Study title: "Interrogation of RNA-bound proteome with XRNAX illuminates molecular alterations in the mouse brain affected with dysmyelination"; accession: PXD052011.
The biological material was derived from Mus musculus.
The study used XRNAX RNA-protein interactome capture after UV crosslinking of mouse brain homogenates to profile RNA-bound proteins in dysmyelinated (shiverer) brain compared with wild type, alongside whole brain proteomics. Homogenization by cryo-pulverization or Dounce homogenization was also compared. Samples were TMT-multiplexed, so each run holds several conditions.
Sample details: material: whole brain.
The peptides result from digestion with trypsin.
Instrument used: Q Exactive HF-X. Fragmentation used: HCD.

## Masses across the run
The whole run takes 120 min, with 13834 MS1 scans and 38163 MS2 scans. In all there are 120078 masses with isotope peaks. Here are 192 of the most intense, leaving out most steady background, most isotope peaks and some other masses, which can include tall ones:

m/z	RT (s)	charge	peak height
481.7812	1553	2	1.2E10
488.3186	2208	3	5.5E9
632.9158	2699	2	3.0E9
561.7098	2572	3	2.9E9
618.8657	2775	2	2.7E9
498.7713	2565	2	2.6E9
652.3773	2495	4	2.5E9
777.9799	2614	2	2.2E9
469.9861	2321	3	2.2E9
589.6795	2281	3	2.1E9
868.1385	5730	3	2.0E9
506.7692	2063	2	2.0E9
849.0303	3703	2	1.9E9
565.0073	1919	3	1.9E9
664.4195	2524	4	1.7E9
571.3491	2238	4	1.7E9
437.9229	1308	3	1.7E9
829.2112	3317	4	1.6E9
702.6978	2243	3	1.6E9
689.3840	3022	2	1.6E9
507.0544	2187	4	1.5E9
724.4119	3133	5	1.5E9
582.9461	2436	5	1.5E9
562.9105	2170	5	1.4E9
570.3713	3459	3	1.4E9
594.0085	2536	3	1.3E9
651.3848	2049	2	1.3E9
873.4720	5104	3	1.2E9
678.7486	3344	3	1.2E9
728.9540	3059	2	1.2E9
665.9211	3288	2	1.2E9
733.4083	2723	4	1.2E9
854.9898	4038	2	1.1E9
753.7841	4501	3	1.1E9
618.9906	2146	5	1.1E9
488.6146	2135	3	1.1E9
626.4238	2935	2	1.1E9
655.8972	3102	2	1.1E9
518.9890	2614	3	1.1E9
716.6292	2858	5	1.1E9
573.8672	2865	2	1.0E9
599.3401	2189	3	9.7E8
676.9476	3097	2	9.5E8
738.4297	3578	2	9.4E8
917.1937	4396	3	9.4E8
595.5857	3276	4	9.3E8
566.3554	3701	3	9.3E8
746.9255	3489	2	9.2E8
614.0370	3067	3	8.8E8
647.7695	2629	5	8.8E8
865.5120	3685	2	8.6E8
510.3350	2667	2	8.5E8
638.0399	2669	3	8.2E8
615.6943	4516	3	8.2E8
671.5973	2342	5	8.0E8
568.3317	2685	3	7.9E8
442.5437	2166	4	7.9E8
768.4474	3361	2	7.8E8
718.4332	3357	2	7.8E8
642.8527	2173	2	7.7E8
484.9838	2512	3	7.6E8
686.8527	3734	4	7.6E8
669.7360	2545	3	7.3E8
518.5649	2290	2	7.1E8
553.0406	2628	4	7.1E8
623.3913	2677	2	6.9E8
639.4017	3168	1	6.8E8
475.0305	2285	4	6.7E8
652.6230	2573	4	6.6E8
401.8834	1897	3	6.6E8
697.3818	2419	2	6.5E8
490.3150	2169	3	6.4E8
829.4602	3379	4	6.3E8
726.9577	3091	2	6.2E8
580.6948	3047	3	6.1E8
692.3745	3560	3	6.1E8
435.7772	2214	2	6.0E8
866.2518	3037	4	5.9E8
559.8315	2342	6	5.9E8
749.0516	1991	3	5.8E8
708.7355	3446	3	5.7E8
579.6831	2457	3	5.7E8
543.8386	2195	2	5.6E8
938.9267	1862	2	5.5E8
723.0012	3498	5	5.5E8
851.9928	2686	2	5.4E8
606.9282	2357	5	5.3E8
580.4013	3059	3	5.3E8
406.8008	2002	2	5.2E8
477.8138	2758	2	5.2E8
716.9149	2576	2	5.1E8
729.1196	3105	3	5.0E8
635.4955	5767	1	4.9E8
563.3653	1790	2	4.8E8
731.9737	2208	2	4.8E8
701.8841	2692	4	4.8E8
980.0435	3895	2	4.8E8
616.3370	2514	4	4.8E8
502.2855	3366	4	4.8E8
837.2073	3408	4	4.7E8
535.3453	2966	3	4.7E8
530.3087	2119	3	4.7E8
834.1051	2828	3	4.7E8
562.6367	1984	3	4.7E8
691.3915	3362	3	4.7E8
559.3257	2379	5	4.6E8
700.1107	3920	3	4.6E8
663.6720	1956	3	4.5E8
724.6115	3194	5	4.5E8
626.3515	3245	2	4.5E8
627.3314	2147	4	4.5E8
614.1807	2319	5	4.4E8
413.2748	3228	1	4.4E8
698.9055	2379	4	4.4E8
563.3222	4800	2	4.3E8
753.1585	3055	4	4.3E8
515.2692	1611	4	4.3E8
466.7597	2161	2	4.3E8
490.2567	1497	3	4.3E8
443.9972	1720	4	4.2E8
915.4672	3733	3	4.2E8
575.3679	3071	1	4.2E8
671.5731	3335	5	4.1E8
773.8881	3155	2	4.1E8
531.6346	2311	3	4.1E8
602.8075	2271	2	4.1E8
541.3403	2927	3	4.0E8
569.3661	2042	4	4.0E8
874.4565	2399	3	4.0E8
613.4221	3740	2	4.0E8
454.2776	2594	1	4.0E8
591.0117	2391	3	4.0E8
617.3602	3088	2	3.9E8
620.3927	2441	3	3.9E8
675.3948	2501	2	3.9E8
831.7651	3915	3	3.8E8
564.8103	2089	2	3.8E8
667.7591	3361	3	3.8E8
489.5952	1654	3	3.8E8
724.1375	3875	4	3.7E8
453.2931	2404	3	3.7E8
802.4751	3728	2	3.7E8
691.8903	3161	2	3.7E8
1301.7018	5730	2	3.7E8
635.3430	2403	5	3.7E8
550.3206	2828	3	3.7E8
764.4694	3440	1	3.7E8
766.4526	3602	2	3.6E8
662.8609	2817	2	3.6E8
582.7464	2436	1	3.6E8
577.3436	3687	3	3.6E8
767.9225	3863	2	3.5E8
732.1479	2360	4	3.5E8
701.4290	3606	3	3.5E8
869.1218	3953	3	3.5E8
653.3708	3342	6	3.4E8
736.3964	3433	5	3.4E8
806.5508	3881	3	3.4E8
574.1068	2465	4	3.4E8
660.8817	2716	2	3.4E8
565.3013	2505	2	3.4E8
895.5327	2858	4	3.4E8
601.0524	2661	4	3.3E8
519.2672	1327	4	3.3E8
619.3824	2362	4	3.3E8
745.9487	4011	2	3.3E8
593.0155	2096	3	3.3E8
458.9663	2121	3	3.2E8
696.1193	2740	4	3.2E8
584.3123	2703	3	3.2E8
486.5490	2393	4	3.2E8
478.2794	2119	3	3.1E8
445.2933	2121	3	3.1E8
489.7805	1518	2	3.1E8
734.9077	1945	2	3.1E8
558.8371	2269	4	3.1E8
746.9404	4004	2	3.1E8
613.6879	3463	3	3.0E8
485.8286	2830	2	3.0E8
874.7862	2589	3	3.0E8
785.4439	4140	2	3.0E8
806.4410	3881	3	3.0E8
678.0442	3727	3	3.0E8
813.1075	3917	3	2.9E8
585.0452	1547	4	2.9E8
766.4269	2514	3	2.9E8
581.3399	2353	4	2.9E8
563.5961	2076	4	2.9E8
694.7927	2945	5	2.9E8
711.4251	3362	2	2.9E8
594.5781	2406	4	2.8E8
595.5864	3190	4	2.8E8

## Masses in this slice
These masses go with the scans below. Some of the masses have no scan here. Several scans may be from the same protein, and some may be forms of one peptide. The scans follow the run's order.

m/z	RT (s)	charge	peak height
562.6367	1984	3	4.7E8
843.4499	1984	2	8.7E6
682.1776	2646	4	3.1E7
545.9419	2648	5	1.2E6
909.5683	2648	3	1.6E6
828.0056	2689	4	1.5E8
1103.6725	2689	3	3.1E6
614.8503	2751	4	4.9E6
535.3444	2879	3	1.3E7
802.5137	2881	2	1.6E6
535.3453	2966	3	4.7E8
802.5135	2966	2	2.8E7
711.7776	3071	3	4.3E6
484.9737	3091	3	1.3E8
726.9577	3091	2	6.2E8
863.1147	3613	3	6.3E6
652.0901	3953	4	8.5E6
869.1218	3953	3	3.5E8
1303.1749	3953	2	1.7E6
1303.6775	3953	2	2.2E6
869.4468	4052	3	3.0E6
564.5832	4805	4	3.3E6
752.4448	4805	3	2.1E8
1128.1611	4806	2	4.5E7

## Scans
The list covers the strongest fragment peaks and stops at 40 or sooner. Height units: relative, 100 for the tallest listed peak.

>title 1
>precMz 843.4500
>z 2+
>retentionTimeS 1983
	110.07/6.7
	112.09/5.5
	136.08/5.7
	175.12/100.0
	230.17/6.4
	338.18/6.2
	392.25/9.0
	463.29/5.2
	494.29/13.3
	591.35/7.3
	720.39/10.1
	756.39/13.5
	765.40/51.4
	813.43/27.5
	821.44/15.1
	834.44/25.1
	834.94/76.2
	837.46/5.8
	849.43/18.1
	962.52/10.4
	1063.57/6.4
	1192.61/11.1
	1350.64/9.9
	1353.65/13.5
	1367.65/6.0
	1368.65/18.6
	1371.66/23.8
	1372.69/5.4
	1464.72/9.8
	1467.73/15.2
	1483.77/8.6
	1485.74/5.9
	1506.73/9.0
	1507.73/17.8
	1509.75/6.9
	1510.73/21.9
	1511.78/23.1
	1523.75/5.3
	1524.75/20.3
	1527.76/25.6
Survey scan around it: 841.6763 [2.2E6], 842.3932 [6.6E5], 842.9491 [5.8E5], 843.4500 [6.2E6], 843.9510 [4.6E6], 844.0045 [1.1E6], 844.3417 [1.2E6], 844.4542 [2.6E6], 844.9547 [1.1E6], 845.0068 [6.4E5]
Likeliest peptide: [+304.2071]-SAQEEITEYRR
Reliability: almost certain
Protein: Neurofilament heavy polypeptide (Nefh, P19246)
Peak identities: 175.12 y1+ | 494.29 y3+ | 837.46 y6+ | 392.25 b1+ | 463.29 b2+ | 591.35 b3+ | 720.39 b4+ | 849.43 b5+ | 962.52 b6+ | 1063.57 b7+ | 1192.61 b8+ | 1511.78 b10+ | 756.39 b10++ | 821.44 a5+ | 834.44 p-H2O++ | 834.94 p-NH3++ | 112.09 imm(R-NH3) | 136.08 imm(Y)

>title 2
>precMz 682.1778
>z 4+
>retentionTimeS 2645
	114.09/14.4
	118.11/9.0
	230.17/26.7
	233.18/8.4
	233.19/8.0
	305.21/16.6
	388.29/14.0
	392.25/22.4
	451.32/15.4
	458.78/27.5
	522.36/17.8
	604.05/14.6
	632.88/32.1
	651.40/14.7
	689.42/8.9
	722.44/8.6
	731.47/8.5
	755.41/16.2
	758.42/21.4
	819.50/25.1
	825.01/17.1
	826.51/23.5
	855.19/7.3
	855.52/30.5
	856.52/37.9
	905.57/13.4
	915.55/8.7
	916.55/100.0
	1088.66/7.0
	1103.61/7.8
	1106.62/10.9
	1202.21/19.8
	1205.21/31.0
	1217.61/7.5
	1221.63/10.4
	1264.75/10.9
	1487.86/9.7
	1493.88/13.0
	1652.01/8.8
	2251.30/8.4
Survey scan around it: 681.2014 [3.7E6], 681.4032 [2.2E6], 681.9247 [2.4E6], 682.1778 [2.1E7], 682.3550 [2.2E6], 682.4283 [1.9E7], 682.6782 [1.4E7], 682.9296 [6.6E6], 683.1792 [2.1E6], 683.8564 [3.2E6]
Likeliest peptide: [+304.2071]-SPVK[+304.2071]EDIK[+304.2071]PPAEAK[+304.2071]
Reliability: almost certain
Protein: Neurofilament heavy polypeptide (Nefh, P19246)
Peak identities: 451.32 y1+ | 522.36 y2+ | 651.40 y3+ | 722.44 y4+ | 819.50 y5+ | 916.55 y6+ | 458.78 y6++ | 731.47 y8++ | 392.25 b1+ | 1264.75 b6+ | 632.88 b6++ | 689.42 b7++ | 905.57 b8++ | 604.05 b8+++ | 305.21 whole tag

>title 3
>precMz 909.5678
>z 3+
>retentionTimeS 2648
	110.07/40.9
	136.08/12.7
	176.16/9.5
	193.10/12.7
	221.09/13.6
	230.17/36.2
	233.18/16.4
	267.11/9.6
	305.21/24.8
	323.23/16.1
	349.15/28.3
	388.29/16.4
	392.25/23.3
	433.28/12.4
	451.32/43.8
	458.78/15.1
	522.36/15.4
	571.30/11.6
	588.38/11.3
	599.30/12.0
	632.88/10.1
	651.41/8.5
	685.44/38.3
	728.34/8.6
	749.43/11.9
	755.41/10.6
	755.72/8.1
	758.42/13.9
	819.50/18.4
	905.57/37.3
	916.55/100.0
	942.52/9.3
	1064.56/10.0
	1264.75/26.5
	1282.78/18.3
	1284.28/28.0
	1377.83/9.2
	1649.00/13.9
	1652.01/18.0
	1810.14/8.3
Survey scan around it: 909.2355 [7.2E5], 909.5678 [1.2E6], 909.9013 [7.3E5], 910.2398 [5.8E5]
Likeliest peptide: [+304.2071]-SPVK[+304.2071]EDIK[+304.2071]PPAEAK[+304.2071] with an M+1 precursor
Reliability: almost certain
Protein: Neurofilament heavy polypeptide (Nefh, P19246)
Peak identities: 451.32 y1+ | 522.36 y2+ | 651.41 y3+ | 819.50 y5+ | 916.55 y6+ | 458.78 y6++ | 392.25 b1+ | 1264.75 b6+ | 632.88 b6++ | 1377.83 b7+ | 1810.14 b8+ | 905.57 b8++ | 305.21 whole tag

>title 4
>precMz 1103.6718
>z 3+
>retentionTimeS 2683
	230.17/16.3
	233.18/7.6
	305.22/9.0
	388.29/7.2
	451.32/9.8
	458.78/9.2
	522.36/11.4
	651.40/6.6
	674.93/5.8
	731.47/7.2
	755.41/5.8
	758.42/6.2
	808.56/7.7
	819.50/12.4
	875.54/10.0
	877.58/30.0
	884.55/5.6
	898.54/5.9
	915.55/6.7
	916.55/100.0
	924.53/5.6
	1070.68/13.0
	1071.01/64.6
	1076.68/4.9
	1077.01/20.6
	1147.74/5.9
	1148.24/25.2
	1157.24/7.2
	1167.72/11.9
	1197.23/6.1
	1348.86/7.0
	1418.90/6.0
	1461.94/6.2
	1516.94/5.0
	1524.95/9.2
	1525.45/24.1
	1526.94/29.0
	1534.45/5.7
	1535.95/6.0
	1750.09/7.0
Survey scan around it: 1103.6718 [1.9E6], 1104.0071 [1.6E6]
Relative to scan 2, the neutral mass is about 583.31 Da heavier. Shared peaks include that scan's y1+, y2+, y3+, y5+, y6+, y6++ and y8++. Moved by the same mass, divided by the ion's charge: scan 2's b6++ to 924.53 (b8++ here), b8++ to 1197.23 (b10++ here).
Likeliest peptide: [+304.2071]-AK[+304.2071]S[+79.9663]PVK[+304.2071]EDIK[+304.2071]PPAEAK[+304.2071]
Reliability: almost certain
Protein: Neurofilament heavy polypeptide (Nefh, P19246)
Peak identities: 451.32 y1+ | 522.36 y2+ | 651.40 y3+ | 819.50 y5+ | 916.55 y6+ | 458.78 y6++ | 1348.86 y7+ | 674.93 y7++ | 1461.94 y8+ | 731.47 y8++ | 1167.72 y13++ | 808.56 b2+ | 924.53 b8++ | 1197.23 b10++ | 898.54 y6-H2O+ | 877.58 b3-H3PO4+ | 1750.09 b8-H3PO4+ | 875.54 b8-H3PO4++ | 1148.24 b10-H3PO4++ | 1071.01 p-H3PO4+++ | 305.22 whole tag

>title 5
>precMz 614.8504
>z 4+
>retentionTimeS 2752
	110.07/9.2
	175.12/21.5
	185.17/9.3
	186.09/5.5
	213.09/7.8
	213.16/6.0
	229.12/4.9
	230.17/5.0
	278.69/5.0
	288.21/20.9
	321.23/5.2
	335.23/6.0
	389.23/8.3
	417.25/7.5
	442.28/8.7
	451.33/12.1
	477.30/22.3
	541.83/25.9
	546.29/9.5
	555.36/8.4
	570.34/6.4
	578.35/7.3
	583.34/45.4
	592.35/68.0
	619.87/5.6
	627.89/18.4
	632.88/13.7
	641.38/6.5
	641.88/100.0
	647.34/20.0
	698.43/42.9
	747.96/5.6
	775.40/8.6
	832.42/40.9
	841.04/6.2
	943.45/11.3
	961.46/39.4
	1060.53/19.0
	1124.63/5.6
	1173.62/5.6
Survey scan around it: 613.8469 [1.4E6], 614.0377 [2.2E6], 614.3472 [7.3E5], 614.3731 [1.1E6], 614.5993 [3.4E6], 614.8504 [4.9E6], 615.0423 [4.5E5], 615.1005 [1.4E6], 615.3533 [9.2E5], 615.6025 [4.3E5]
Likeliest peptide: [+304.2071]-SEK[+304.2071]ETVIVEGQTEEIR with an M+1 precursor
Reliability: almost certain
Protein: Neurofilament heavy polypeptide (Nefh, P19246)
Peak identities: 175.12 y1+ | 288.21 y2+ | 417.25 y3+ | 546.29 y4+ | 647.34 y5+ | 775.40 y6+ | 832.42 y7+ | 961.46 y8+ | 1060.53 y9+ | 1173.62 y10+ | 477.30 b3++ | 541.83 b4++ | 592.35 b5++ | 641.88 b6++ | 698.43 b7++ | 747.96 b8++ | 943.45 y8-H2O+ | 583.34 b5-H2O++ | 632.88 b6-H2O++ | 185.17 int(VI-CO) | 186.09 int(GQ) | 213.16 int(VI) | 229.12 int(VE)

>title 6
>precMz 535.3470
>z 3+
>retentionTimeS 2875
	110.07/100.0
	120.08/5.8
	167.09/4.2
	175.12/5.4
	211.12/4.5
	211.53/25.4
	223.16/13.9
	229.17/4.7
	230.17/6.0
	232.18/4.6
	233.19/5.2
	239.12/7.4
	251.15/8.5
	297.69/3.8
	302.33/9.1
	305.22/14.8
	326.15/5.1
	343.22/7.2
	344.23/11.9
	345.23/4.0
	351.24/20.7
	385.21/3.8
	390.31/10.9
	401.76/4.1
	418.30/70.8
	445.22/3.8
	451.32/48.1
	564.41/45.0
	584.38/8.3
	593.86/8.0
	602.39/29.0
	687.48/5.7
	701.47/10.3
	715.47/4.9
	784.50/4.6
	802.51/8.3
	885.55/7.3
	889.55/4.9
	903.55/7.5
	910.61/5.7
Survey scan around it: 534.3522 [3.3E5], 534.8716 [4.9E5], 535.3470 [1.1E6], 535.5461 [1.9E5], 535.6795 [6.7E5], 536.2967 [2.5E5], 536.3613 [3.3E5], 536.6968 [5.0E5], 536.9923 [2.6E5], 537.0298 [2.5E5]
Likeliest peptide: [+304.2071]-IPSISTHIK[+304.2071]
Reliability: almost certain
Protein: Neurofilament heavy polypeptide (Nefh, P19246)
Peak identities: 451.32 y1+ | 564.41 y2+ | 701.47 y3+ | 351.24 y3++ | 401.76 y4++ | 889.55 y5+ | 593.86 y8++ | 418.30 b1+ | 602.39 b3+ | 715.47 b4+ | 802.51 b5+ | 903.55 b6+ | 584.38 b3-H2O+ | 784.50 b5-H2O+ | 885.55 b6-H2O+ | 390.31 a1+ | 687.48 a4+ | 211.12 int(TH-CO) | 223.16 int(HI-CO) | 239.12 int(TH) | 251.15 int(HI) | 326.15 int(STH) | 385.21 int(PSIS) | 110.07 imm(H) | 305.22 whole tag

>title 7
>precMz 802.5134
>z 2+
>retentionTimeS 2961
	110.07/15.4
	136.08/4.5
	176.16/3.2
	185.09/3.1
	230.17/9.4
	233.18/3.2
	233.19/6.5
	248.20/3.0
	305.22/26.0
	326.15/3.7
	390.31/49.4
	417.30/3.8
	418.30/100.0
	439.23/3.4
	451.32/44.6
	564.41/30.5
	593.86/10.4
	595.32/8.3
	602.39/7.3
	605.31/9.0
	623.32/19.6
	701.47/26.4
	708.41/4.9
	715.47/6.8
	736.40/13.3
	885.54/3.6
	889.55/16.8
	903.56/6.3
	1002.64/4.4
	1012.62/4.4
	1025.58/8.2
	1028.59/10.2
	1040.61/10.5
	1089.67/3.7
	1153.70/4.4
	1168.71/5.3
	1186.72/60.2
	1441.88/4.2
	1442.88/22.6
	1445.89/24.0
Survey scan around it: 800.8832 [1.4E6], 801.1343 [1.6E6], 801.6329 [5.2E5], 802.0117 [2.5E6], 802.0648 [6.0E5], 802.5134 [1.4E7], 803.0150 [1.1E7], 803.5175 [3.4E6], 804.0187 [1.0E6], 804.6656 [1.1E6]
Same neutral mass as scan 6, in a different charge state. The peaks in common include that scan's b3+, b4+, b6+, y1+, y2+, y3+, y5+ and y8++.
Likeliest peptide: [+304.2071]-IPSISTHIK[+304.2071]
Reliability: almost certain
Protein: Neurofilament heavy polypeptide (Nefh, P19246)
Peak identities: 451.32 y1+ | 564.41 y2+ | 701.47 y3+ | 889.55 y5+ | 1002.64 y6+ | 1089.67 y7+ | 1186.72 y8+ | 593.86 y8++ | 418.30 b1+ | 602.39 b3+ | 715.47 b4+ | 903.56 b6+ | 1040.61 b7+ | 1153.70 b8+ | 1168.71 y8-H2O+ | 885.54 b6-H2O+ | 390.31 a1+ | 1012.62 a7+ | 185.09 int(PS) | 326.15 int(STH) | 439.23 int(ISTH) | 623.32 int(PSISTH) | 110.07 imm(H) | 305.22 whole tag

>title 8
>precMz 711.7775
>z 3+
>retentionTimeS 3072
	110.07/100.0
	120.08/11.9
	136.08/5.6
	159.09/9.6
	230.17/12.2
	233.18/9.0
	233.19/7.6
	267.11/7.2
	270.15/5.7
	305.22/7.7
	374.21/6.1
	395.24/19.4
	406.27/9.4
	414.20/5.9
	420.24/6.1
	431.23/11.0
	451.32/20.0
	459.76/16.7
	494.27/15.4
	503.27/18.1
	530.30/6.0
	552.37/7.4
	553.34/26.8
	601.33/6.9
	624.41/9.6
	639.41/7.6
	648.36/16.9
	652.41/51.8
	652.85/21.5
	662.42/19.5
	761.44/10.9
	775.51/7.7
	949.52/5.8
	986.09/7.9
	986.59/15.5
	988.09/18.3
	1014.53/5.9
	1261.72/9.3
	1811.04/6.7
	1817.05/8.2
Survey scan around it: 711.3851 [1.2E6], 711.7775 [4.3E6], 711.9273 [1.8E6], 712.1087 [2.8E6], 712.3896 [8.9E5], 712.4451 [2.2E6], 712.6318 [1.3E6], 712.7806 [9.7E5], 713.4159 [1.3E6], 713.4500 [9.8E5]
Likeliest peptide: [+304.2071]-TTELEALK[+304.2071]STK[+304.2071]
Reliability: highly likely
Protein: Neurofilament heavy polypeptide (Nefh, P19246)
Peak identities: 451.32 y1+ | 552.37 y2+ | 639.41 y3+ | 406.27 b1+ | 949.52 b6+ | 305.22 whole tag

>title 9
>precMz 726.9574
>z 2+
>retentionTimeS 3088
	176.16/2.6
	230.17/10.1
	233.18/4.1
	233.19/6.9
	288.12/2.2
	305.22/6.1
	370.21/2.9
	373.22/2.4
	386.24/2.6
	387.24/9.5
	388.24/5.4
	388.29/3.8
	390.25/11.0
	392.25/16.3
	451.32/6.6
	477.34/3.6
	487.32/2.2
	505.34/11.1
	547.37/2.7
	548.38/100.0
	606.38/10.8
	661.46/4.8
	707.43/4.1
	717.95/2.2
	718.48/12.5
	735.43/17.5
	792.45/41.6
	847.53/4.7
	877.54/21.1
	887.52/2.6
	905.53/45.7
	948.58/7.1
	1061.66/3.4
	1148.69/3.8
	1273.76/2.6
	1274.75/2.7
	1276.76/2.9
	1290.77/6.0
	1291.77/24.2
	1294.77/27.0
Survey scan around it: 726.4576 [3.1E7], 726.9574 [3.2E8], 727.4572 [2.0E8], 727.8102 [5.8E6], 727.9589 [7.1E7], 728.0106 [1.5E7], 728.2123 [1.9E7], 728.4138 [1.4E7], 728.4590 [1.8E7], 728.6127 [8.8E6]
Likeliest peptide: [+304.2071]-SLTEGLPK[+304.2071]
Reliability: almost certain
Protein: Neurofilament heavy polypeptide (Nefh, P19246)
Peak identities: 451.32 y1+ | 548.38 y2+ | 661.46 y3+ | 718.48 y4+ | 847.53 y5+ | 948.58 y6+ | 1061.66 y7+ | 392.25 b1+ | 505.34 b2+ | 606.38 b3+ | 735.43 b4+ | 792.45 b5+ | 905.53 b6+ | 487.32 b2-H2O+ | 887.52 b6-H2O+ | 477.34 a2+ | 707.43 a4+ | 877.54 a6+ | 717.95 p-H2O++ | 288.12 int(TEG) | 305.22 whole tag

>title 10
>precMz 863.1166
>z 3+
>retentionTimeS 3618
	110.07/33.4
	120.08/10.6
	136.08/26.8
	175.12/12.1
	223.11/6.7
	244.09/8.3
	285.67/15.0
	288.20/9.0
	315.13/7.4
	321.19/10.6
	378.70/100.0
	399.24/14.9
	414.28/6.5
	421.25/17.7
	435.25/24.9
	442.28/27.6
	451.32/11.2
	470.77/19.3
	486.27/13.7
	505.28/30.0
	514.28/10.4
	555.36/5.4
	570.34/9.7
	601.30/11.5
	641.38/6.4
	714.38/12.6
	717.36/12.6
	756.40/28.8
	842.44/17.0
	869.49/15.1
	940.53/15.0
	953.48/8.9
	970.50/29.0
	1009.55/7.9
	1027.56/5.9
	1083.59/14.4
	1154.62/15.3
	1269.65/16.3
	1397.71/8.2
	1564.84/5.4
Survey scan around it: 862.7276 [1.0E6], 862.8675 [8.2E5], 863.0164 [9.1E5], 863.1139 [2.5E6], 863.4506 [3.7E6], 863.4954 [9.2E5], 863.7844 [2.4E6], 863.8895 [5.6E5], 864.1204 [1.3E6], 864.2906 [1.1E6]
Likeliest peptide: [+304.2071]-HQADIASYQDAIQQLDSE[-18.0106]LR
Reliability: more likely than not
Alternative assignments: [+304.2071]-HQADIASYQDAIQQLDS[-18.0106]ELR [less likely]
Protein: Neurofilament heavy polypeptide (Nefh, P19246)
Peak identities, assuming the first: 175.12 y1+ | 288.20 y2+ | 399.24 y3+ | 486.27 y4+ | 601.30 y5+ | 714.38 y6+ | 842.44 y7+ | 970.50 y8+ | 1083.59 y9+ | 1154.62 y10+ | 1269.65 y11+ | 1397.71 y12+ | 442.28 b1+ | 570.34 b2+ | 285.67 b2++ | 641.38 b3+ | 321.19 b3++ | 756.40 b4+ | 378.70 b4++ | 869.49 b5+ | 435.25 b5++ | 940.53 b6+ | 470.77 b6++ | 1027.56 b7+ | 514.28 b7++ | 717.36 b10++ | 953.48 y8-NH3+ | 1009.55 b7-H2O+ | 505.28 b7-H2O++ | 414.28 a1+ | 244.09 int(QD) | 315.13 int(QAD) | 110.07 imm(H) | 136.08 imm(Y)

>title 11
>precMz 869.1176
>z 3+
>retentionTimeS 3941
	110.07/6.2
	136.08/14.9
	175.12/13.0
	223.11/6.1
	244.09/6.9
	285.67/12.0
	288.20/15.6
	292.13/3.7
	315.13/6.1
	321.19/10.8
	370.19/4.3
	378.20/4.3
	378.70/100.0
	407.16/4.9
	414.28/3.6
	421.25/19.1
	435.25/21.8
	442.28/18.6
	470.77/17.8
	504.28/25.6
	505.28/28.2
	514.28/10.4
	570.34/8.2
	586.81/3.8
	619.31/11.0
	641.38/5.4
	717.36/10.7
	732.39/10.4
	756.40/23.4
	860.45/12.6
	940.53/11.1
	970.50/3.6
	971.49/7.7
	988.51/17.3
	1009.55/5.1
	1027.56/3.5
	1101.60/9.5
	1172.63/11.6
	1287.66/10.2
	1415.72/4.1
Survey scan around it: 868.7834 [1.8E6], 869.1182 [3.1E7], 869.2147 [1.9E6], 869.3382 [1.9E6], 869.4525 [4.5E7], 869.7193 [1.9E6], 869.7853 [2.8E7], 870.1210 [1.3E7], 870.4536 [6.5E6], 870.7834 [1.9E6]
Likeliest peptide: [+304.2071]-HQADIASYQDAIQQLDSELR
Reliability: almost certain
Protein: Neurofilament heavy polypeptide (Nefh, P19246)
Peak identities: 175.12 y1+ | 288.20 y2+ | 504.28 y4+ | 619.31 y5+ | 732.39 y6+ | 860.45 y7+ | 988.51 y8+ | 1101.60 y9+ | 1172.63 y10+ | 1287.66 y11+ | 1415.72 y12+ | 442.28 b1+ | 570.34 b2+ | 285.67 b2++ | 641.38 b3+ | 321.19 b3++ | 756.40 b4+ | 378.70 b4++ | 435.25 b5++ | 940.53 b6+ | 470.77 b6++ | 1027.56 b7+ | 514.28 b7++ | 717.36 b10++ | 970.50 y8-H2O+ | 971.49 y8-NH3+ | 370.19 b4-NH3++ | 1009.55 b7-H2O+ | 505.28 b7-H2O++ | 586.81 b8-H2O++ | 414.28 a1+ | 244.09 int(QD) | 292.13 int(YQ) | 315.13 int(QAD) | 407.16 int(YQD) | 110.07 imm(H) | 136.08 imm(Y)

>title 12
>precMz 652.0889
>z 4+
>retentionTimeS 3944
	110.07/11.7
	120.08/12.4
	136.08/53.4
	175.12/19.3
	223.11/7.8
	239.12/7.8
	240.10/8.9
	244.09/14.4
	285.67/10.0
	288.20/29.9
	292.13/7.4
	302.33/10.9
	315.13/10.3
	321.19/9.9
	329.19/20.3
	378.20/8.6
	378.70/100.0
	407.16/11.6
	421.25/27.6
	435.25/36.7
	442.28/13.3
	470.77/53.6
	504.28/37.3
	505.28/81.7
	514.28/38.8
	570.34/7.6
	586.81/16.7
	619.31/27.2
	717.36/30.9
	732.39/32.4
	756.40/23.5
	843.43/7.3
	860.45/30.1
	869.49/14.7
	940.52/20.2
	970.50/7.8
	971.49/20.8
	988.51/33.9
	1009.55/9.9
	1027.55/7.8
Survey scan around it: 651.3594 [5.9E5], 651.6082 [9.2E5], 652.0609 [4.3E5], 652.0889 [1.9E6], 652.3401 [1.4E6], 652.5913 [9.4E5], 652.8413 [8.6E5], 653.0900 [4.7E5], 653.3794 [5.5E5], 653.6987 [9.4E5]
The same neutral mass as scan 11, in a different charge state and at about the same time. Shared peaks include that scan's b10++, y1+, y2+, y4+, y5+, y6+, y7+ and y8+.
Likeliest peptide: [+304.2071]-HQADIASYQDAIQQLDSELR
Reliability: almost certain
Protein: Neurofilament heavy polypeptide (Nefh, P19246)
Peak identities: 175.12 y1+ | 288.20 y2+ | 504.28 y4+ | 619.31 y5+ | 732.39 y6+ | 860.45 y7+ | 988.51 y8+ | 442.28 b1+ | 570.34 b2+ | 285.67 b2++ | 321.19 b3++ | 756.40 b4+ | 378.70 b4++ | 869.49 b5+ | 435.25 b5++ | 940.52 b6+ | 470.77 b6++ | 1027.55 b7+ | 514.28 b7++ | 717.36 b10++ | 843.43 y7-NH3+ | 970.50 y8-H2O+ | 971.49 y8-NH3+ | 1009.55 b7-H2O+ | 505.28 b7-H2O++ | 244.09 int(QD) | 292.13 int(YQ) | 315.13 int(QAD) | 407.16 int(YQD) | 110.07 imm(H) | 136.08 imm(Y)

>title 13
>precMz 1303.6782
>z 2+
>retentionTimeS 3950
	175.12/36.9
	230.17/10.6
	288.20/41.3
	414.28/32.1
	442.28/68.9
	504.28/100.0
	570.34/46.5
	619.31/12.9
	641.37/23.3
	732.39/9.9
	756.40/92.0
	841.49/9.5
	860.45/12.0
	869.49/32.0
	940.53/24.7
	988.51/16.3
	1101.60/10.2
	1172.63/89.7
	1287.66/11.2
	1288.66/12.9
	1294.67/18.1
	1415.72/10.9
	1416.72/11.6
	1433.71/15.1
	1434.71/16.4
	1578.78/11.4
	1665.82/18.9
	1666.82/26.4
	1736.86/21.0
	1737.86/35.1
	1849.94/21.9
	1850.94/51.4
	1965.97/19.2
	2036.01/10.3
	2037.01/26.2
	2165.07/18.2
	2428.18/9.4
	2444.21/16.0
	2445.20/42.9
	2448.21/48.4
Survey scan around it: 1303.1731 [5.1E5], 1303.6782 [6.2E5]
Likeliest peptide: [+304.2071]-HQADIASYQDAIQQLDSELR with an M+1 precursor
Reliability: almost certain
Protein: Neurofilament heavy polypeptide (Nefh, P19246)
Peak identities: 175.12 y1+ | 288.20 y2+ | 504.28 y4+ | 619.31 y5+ | 732.39 y6+ | 860.45 y7+ | 988.51 y8+ | 1101.60 y9+ | 1172.63 y10+ | 1287.66 y11+ | 1415.72 y12+ | 1578.78 y13+ | 1665.82 y14+ | 1736.86 y15+ | 1849.94 y16+ | 2036.01 y18+ | 442.28 b1+ | 570.34 b2+ | 641.37 b3+ | 756.40 b4+ | 869.49 b5+ | 940.53 b6+ | 1433.71 b10+ | 414.28 a1+ | 841.49 a5+ | 1294.67 p-NH3++ | 1288.66 y11+ iso1 | 1416.72 y12+ iso1 | 1434.71 b10+ iso1 | 1666.82 y14+ iso1 | 1737.86 y15+ iso1 | 1850.94 y16+ iso1 | 2037.01 y18+ iso1

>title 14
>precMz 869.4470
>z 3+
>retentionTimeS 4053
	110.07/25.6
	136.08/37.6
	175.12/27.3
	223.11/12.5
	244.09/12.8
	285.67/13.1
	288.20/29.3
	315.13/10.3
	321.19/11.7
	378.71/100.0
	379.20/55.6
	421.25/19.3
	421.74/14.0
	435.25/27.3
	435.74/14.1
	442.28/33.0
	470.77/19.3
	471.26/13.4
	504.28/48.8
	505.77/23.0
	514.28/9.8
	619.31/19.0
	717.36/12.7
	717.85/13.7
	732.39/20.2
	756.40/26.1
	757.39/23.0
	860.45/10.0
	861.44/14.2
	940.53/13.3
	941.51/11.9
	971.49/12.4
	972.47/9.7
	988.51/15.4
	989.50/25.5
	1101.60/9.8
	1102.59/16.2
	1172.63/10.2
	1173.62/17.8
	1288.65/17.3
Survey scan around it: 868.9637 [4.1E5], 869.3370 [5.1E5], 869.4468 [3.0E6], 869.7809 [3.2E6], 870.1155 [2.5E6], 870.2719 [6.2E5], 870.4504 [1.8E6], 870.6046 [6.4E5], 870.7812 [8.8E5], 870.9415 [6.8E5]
Relative to scan 11, this peptide measures about 0.99 Da heavier. The peaks in common include that scan's b6++, b7++, b10++, y1+, y2+, y4+, y5+ and y6+. Moved by the same mass: that scan's y7+ to 861.44, y8+ to 989.50, y9+ to 1102.59, y10+ to 1173.62, y11+ to 1288.65.
Likeliest peptide: [+304.2071]-HQADIASYQDAIQQ[+0.9840]LDSELR
Reliability: about even
Alternative assignments: [+304.2071]-HQADIASYQDAIQ[+0.9840]QLDSELR [about even]
Protein: Neurofilament heavy polypeptide (Nefh, P19246)
Peak identities, assuming the first: 175.12 y1+ | 288.20 y2+ | 504.28 y4+ | 619.31 y5+ | 732.39 y6+ | 861.44 y7+ | 989.50 y8+ | 1102.59 y9+ | 1173.62 y10+ | 1288.65 y11+ | 442.28 b1+ | 285.67 b2++ | 321.19 b3++ | 756.40 b4+ | 378.71 b4++ | 435.25 b5++ | 940.53 b6+ | 470.77 b6++ | 514.28 b7++ | 717.36 b10++ | 971.49 y8-H2O+ | 972.47 y8-NH3+ | 505.77 b7-NH3++ | 244.09 int(QD) | 315.13 int(QAD) | 110.07 imm(H) | 136.08 imm(Y) | 717.85 b10++ iso1

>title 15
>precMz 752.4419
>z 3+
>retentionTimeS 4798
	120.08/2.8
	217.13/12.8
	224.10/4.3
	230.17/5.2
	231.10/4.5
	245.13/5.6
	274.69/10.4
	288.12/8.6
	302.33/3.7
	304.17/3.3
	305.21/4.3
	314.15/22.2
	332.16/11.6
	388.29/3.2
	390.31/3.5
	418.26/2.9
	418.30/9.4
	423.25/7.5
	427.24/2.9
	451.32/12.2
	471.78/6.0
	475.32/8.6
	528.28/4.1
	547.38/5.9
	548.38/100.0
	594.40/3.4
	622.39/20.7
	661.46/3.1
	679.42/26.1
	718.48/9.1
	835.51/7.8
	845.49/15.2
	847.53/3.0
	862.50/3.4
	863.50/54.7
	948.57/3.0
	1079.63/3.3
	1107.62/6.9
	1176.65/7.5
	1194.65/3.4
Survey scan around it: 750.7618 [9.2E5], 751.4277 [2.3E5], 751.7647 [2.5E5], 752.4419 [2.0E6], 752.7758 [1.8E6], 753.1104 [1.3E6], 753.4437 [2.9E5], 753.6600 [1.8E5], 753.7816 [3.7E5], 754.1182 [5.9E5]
Against scan 9, this peptide measures about 802.40 Da heavier. The peaks in common include that scan's y1+, y2+, y3+, y4+, y5+ and y6+. Moved by the same mass: that scan's b1+ to 1194.65 (b9+ here).
Likeliest peptide: [+304.2071]-IGFGPSPFSLTEGLPK[+304.2071]
Reliability: almost certain
Protein: Neurofilament heavy polypeptide (Nefh, P19246)
Peak identities: 451.32 y1+ | 548.38 y2+ | 274.69 y2++ | 661.46 y3+ | 718.48 y4+ | 847.53 y5+ | 948.57 y6+ | 418.30 b1+ | 475.32 b2+ | 622.39 b3+ | 679.42 b4+ | 863.50 b6+ | 1107.62 b8+ | 1194.65 b9+ | 845.49 b6-H2O+ | 1176.65 b9-H2O+ | 390.31 a1+ | 594.40 a3+ | 835.51 a6+ | 1079.63 a8+ | 217.13 int(PF-CO) | 231.10 int(TE) | 245.13 int(PF) | 288.12 int(TEG) | 314.15 int(SPF-H2O) | 332.16 int(SPF) | 120.08 imm(F) | 305.21 whole tag

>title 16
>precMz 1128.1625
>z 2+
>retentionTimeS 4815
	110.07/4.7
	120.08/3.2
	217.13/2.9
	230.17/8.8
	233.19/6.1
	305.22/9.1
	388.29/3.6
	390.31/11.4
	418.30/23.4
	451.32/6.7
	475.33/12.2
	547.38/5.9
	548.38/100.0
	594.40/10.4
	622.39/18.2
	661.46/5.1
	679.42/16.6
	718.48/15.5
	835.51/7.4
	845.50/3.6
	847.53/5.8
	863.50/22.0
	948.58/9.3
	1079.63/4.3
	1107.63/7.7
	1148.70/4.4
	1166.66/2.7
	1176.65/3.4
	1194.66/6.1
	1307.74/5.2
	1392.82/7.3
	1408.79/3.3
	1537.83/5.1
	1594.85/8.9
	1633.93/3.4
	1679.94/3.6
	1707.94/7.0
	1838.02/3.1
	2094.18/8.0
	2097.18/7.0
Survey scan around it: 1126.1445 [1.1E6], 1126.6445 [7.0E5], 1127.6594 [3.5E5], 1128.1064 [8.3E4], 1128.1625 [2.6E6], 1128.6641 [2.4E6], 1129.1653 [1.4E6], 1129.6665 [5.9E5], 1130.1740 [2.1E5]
Same neutral mass as scan 15, in a different charge state and at about the same time. Recurring here: that scan's b8+, b9+, y1+, y2+, y3+, y4+, y5+ and y6+.
Likeliest peptide: [+304.2071]-IGFGPSPFSLTEGLPK[+304.2071]
Reliability: almost certain
Protein: Neurofilament heavy polypeptide (Nefh, P19246)
Peak identities: 451.32 y1+ | 548.38 y2+ | 661.46 y3+ | 718.48 y4+ | 847.53 y5+ | 948.58 y6+ | 1148.70 y8+ | 1392.82 y10+ | 1633.93 y13+ | 1838.02 y15+ | 418.30 b1+ | 475.33 b2+ | 622.39 b3+ | 679.42 b4+ | 863.50 b6+ | 1107.63 b8+ | 1194.66 b9+ | 1307.74 b10+ | 1408.79 b11+ | 1537.83 b12+ | 1594.85 b13+ | 1707.94 b14+ | 845.50 b6-H2O+ | 1176.65 b9-H2O+ | 390.31 a1+ | 594.40 a3+ | 835.51 a6+ | 1079.63 a8+ | 1166.66 a9+ | 1679.94 a14+ | 120.08 imm(F) | 305.22 whole tag

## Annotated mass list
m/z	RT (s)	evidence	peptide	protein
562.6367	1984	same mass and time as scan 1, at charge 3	[+304.2071]-SAQEEITEYRR	Nefh
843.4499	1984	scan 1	[+304.2071]-SAQEEITEYRR	Nefh
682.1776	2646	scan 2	[+304.2071]-SPVK[+304.2071]EDIK[+304.2071]PPAEAK[+304.2071]	Nefh
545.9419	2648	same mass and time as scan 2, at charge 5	[+304.2071]-SPVK[+304.2071]EDIK[+304.2071]PPAEAK[+304.2071]	Nefh
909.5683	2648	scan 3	[+304.2071]-SPVK[+304.2071]EDIK[+304.2071]PPAEAK[+304.2071] with an M+1 precursor	Nefh
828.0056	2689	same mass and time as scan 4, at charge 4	[+304.2071]-AK[+304.2071]S[+79.9663]PVK[+304.2071]EDIK[+304.2071]PPAEAK[+304.2071]	Nefh
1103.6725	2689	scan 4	[+304.2071]-AK[+304.2071]S[+79.9663]PVK[+304.2071]EDIK[+304.2071]PPAEAK[+304.2071]	Nefh
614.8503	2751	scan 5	[+304.2071]-SEK[+304.2071]ETVIVEGQTEEIR with an M+1 precursor	Nefh
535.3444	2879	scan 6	[+304.2071]-IPSISTHIK[+304.2071]	Nefh
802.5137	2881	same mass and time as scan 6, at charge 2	[+304.2071]-IPSISTHIK[+304.2071]	Nefh
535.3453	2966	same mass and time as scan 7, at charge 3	[+304.2071]-IPSISTHIK[+304.2071]	Nefh
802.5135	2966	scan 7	[+304.2071]-IPSISTHIK[+304.2071]	Nefh
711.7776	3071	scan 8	[+304.2071]-TTELEALK[+304.2071]STK[+304.2071]	Nefh
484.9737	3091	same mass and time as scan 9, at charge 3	[+304.2071]-SLTEGLPK[+304.2071]	Nefh
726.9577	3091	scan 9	[+304.2071]-SLTEGLPK[+304.2071]	Nefh
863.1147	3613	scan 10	[+304.2071]-HQADIASYQDAIQQLDSE[-18.0106]LR (site uncertain)	Nefh
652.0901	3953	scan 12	[+304.2071]-HQADIASYQDAIQQLDSELR	Nefh
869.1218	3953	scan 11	[+304.2071]-HQADIASYQDAIQQLDSELR	Nefh
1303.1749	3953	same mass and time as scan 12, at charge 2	[+304.2071]-HQADIASYQDAIQQLDSELR	Nefh
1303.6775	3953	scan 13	[+304.2071]-HQADIASYQDAIQQLDSELR with an M+1 precursor	Nefh
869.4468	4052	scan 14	[+304.2071]-HQADIASYQDAIQQ[+0.9840]LDSELR (site uncertain)	Nefh
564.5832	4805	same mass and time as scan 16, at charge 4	[+304.2071]-IGFGPSPFSLTEGLPK[+304.2071]	Nefh
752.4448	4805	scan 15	[+304.2071]-IGFGPSPFSLTEGLPK[+304.2071]	Nefh
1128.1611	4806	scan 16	[+304.2071]-IGFGPSPFSLTEGLPK[+304.2071]	Nefh

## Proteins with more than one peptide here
- Scans 1, 2, 3, 4, 5, 6, 7, 8, 9, 10, 11, 12, 13, 14, 15 and 16: 9 peptides of Neurofilament heavy polypeptide (Nefh, P19246). These scans cover residues 311-321, 327-337, 351-370, 411-435, 448-463 and 793-808 of its 1090 residues.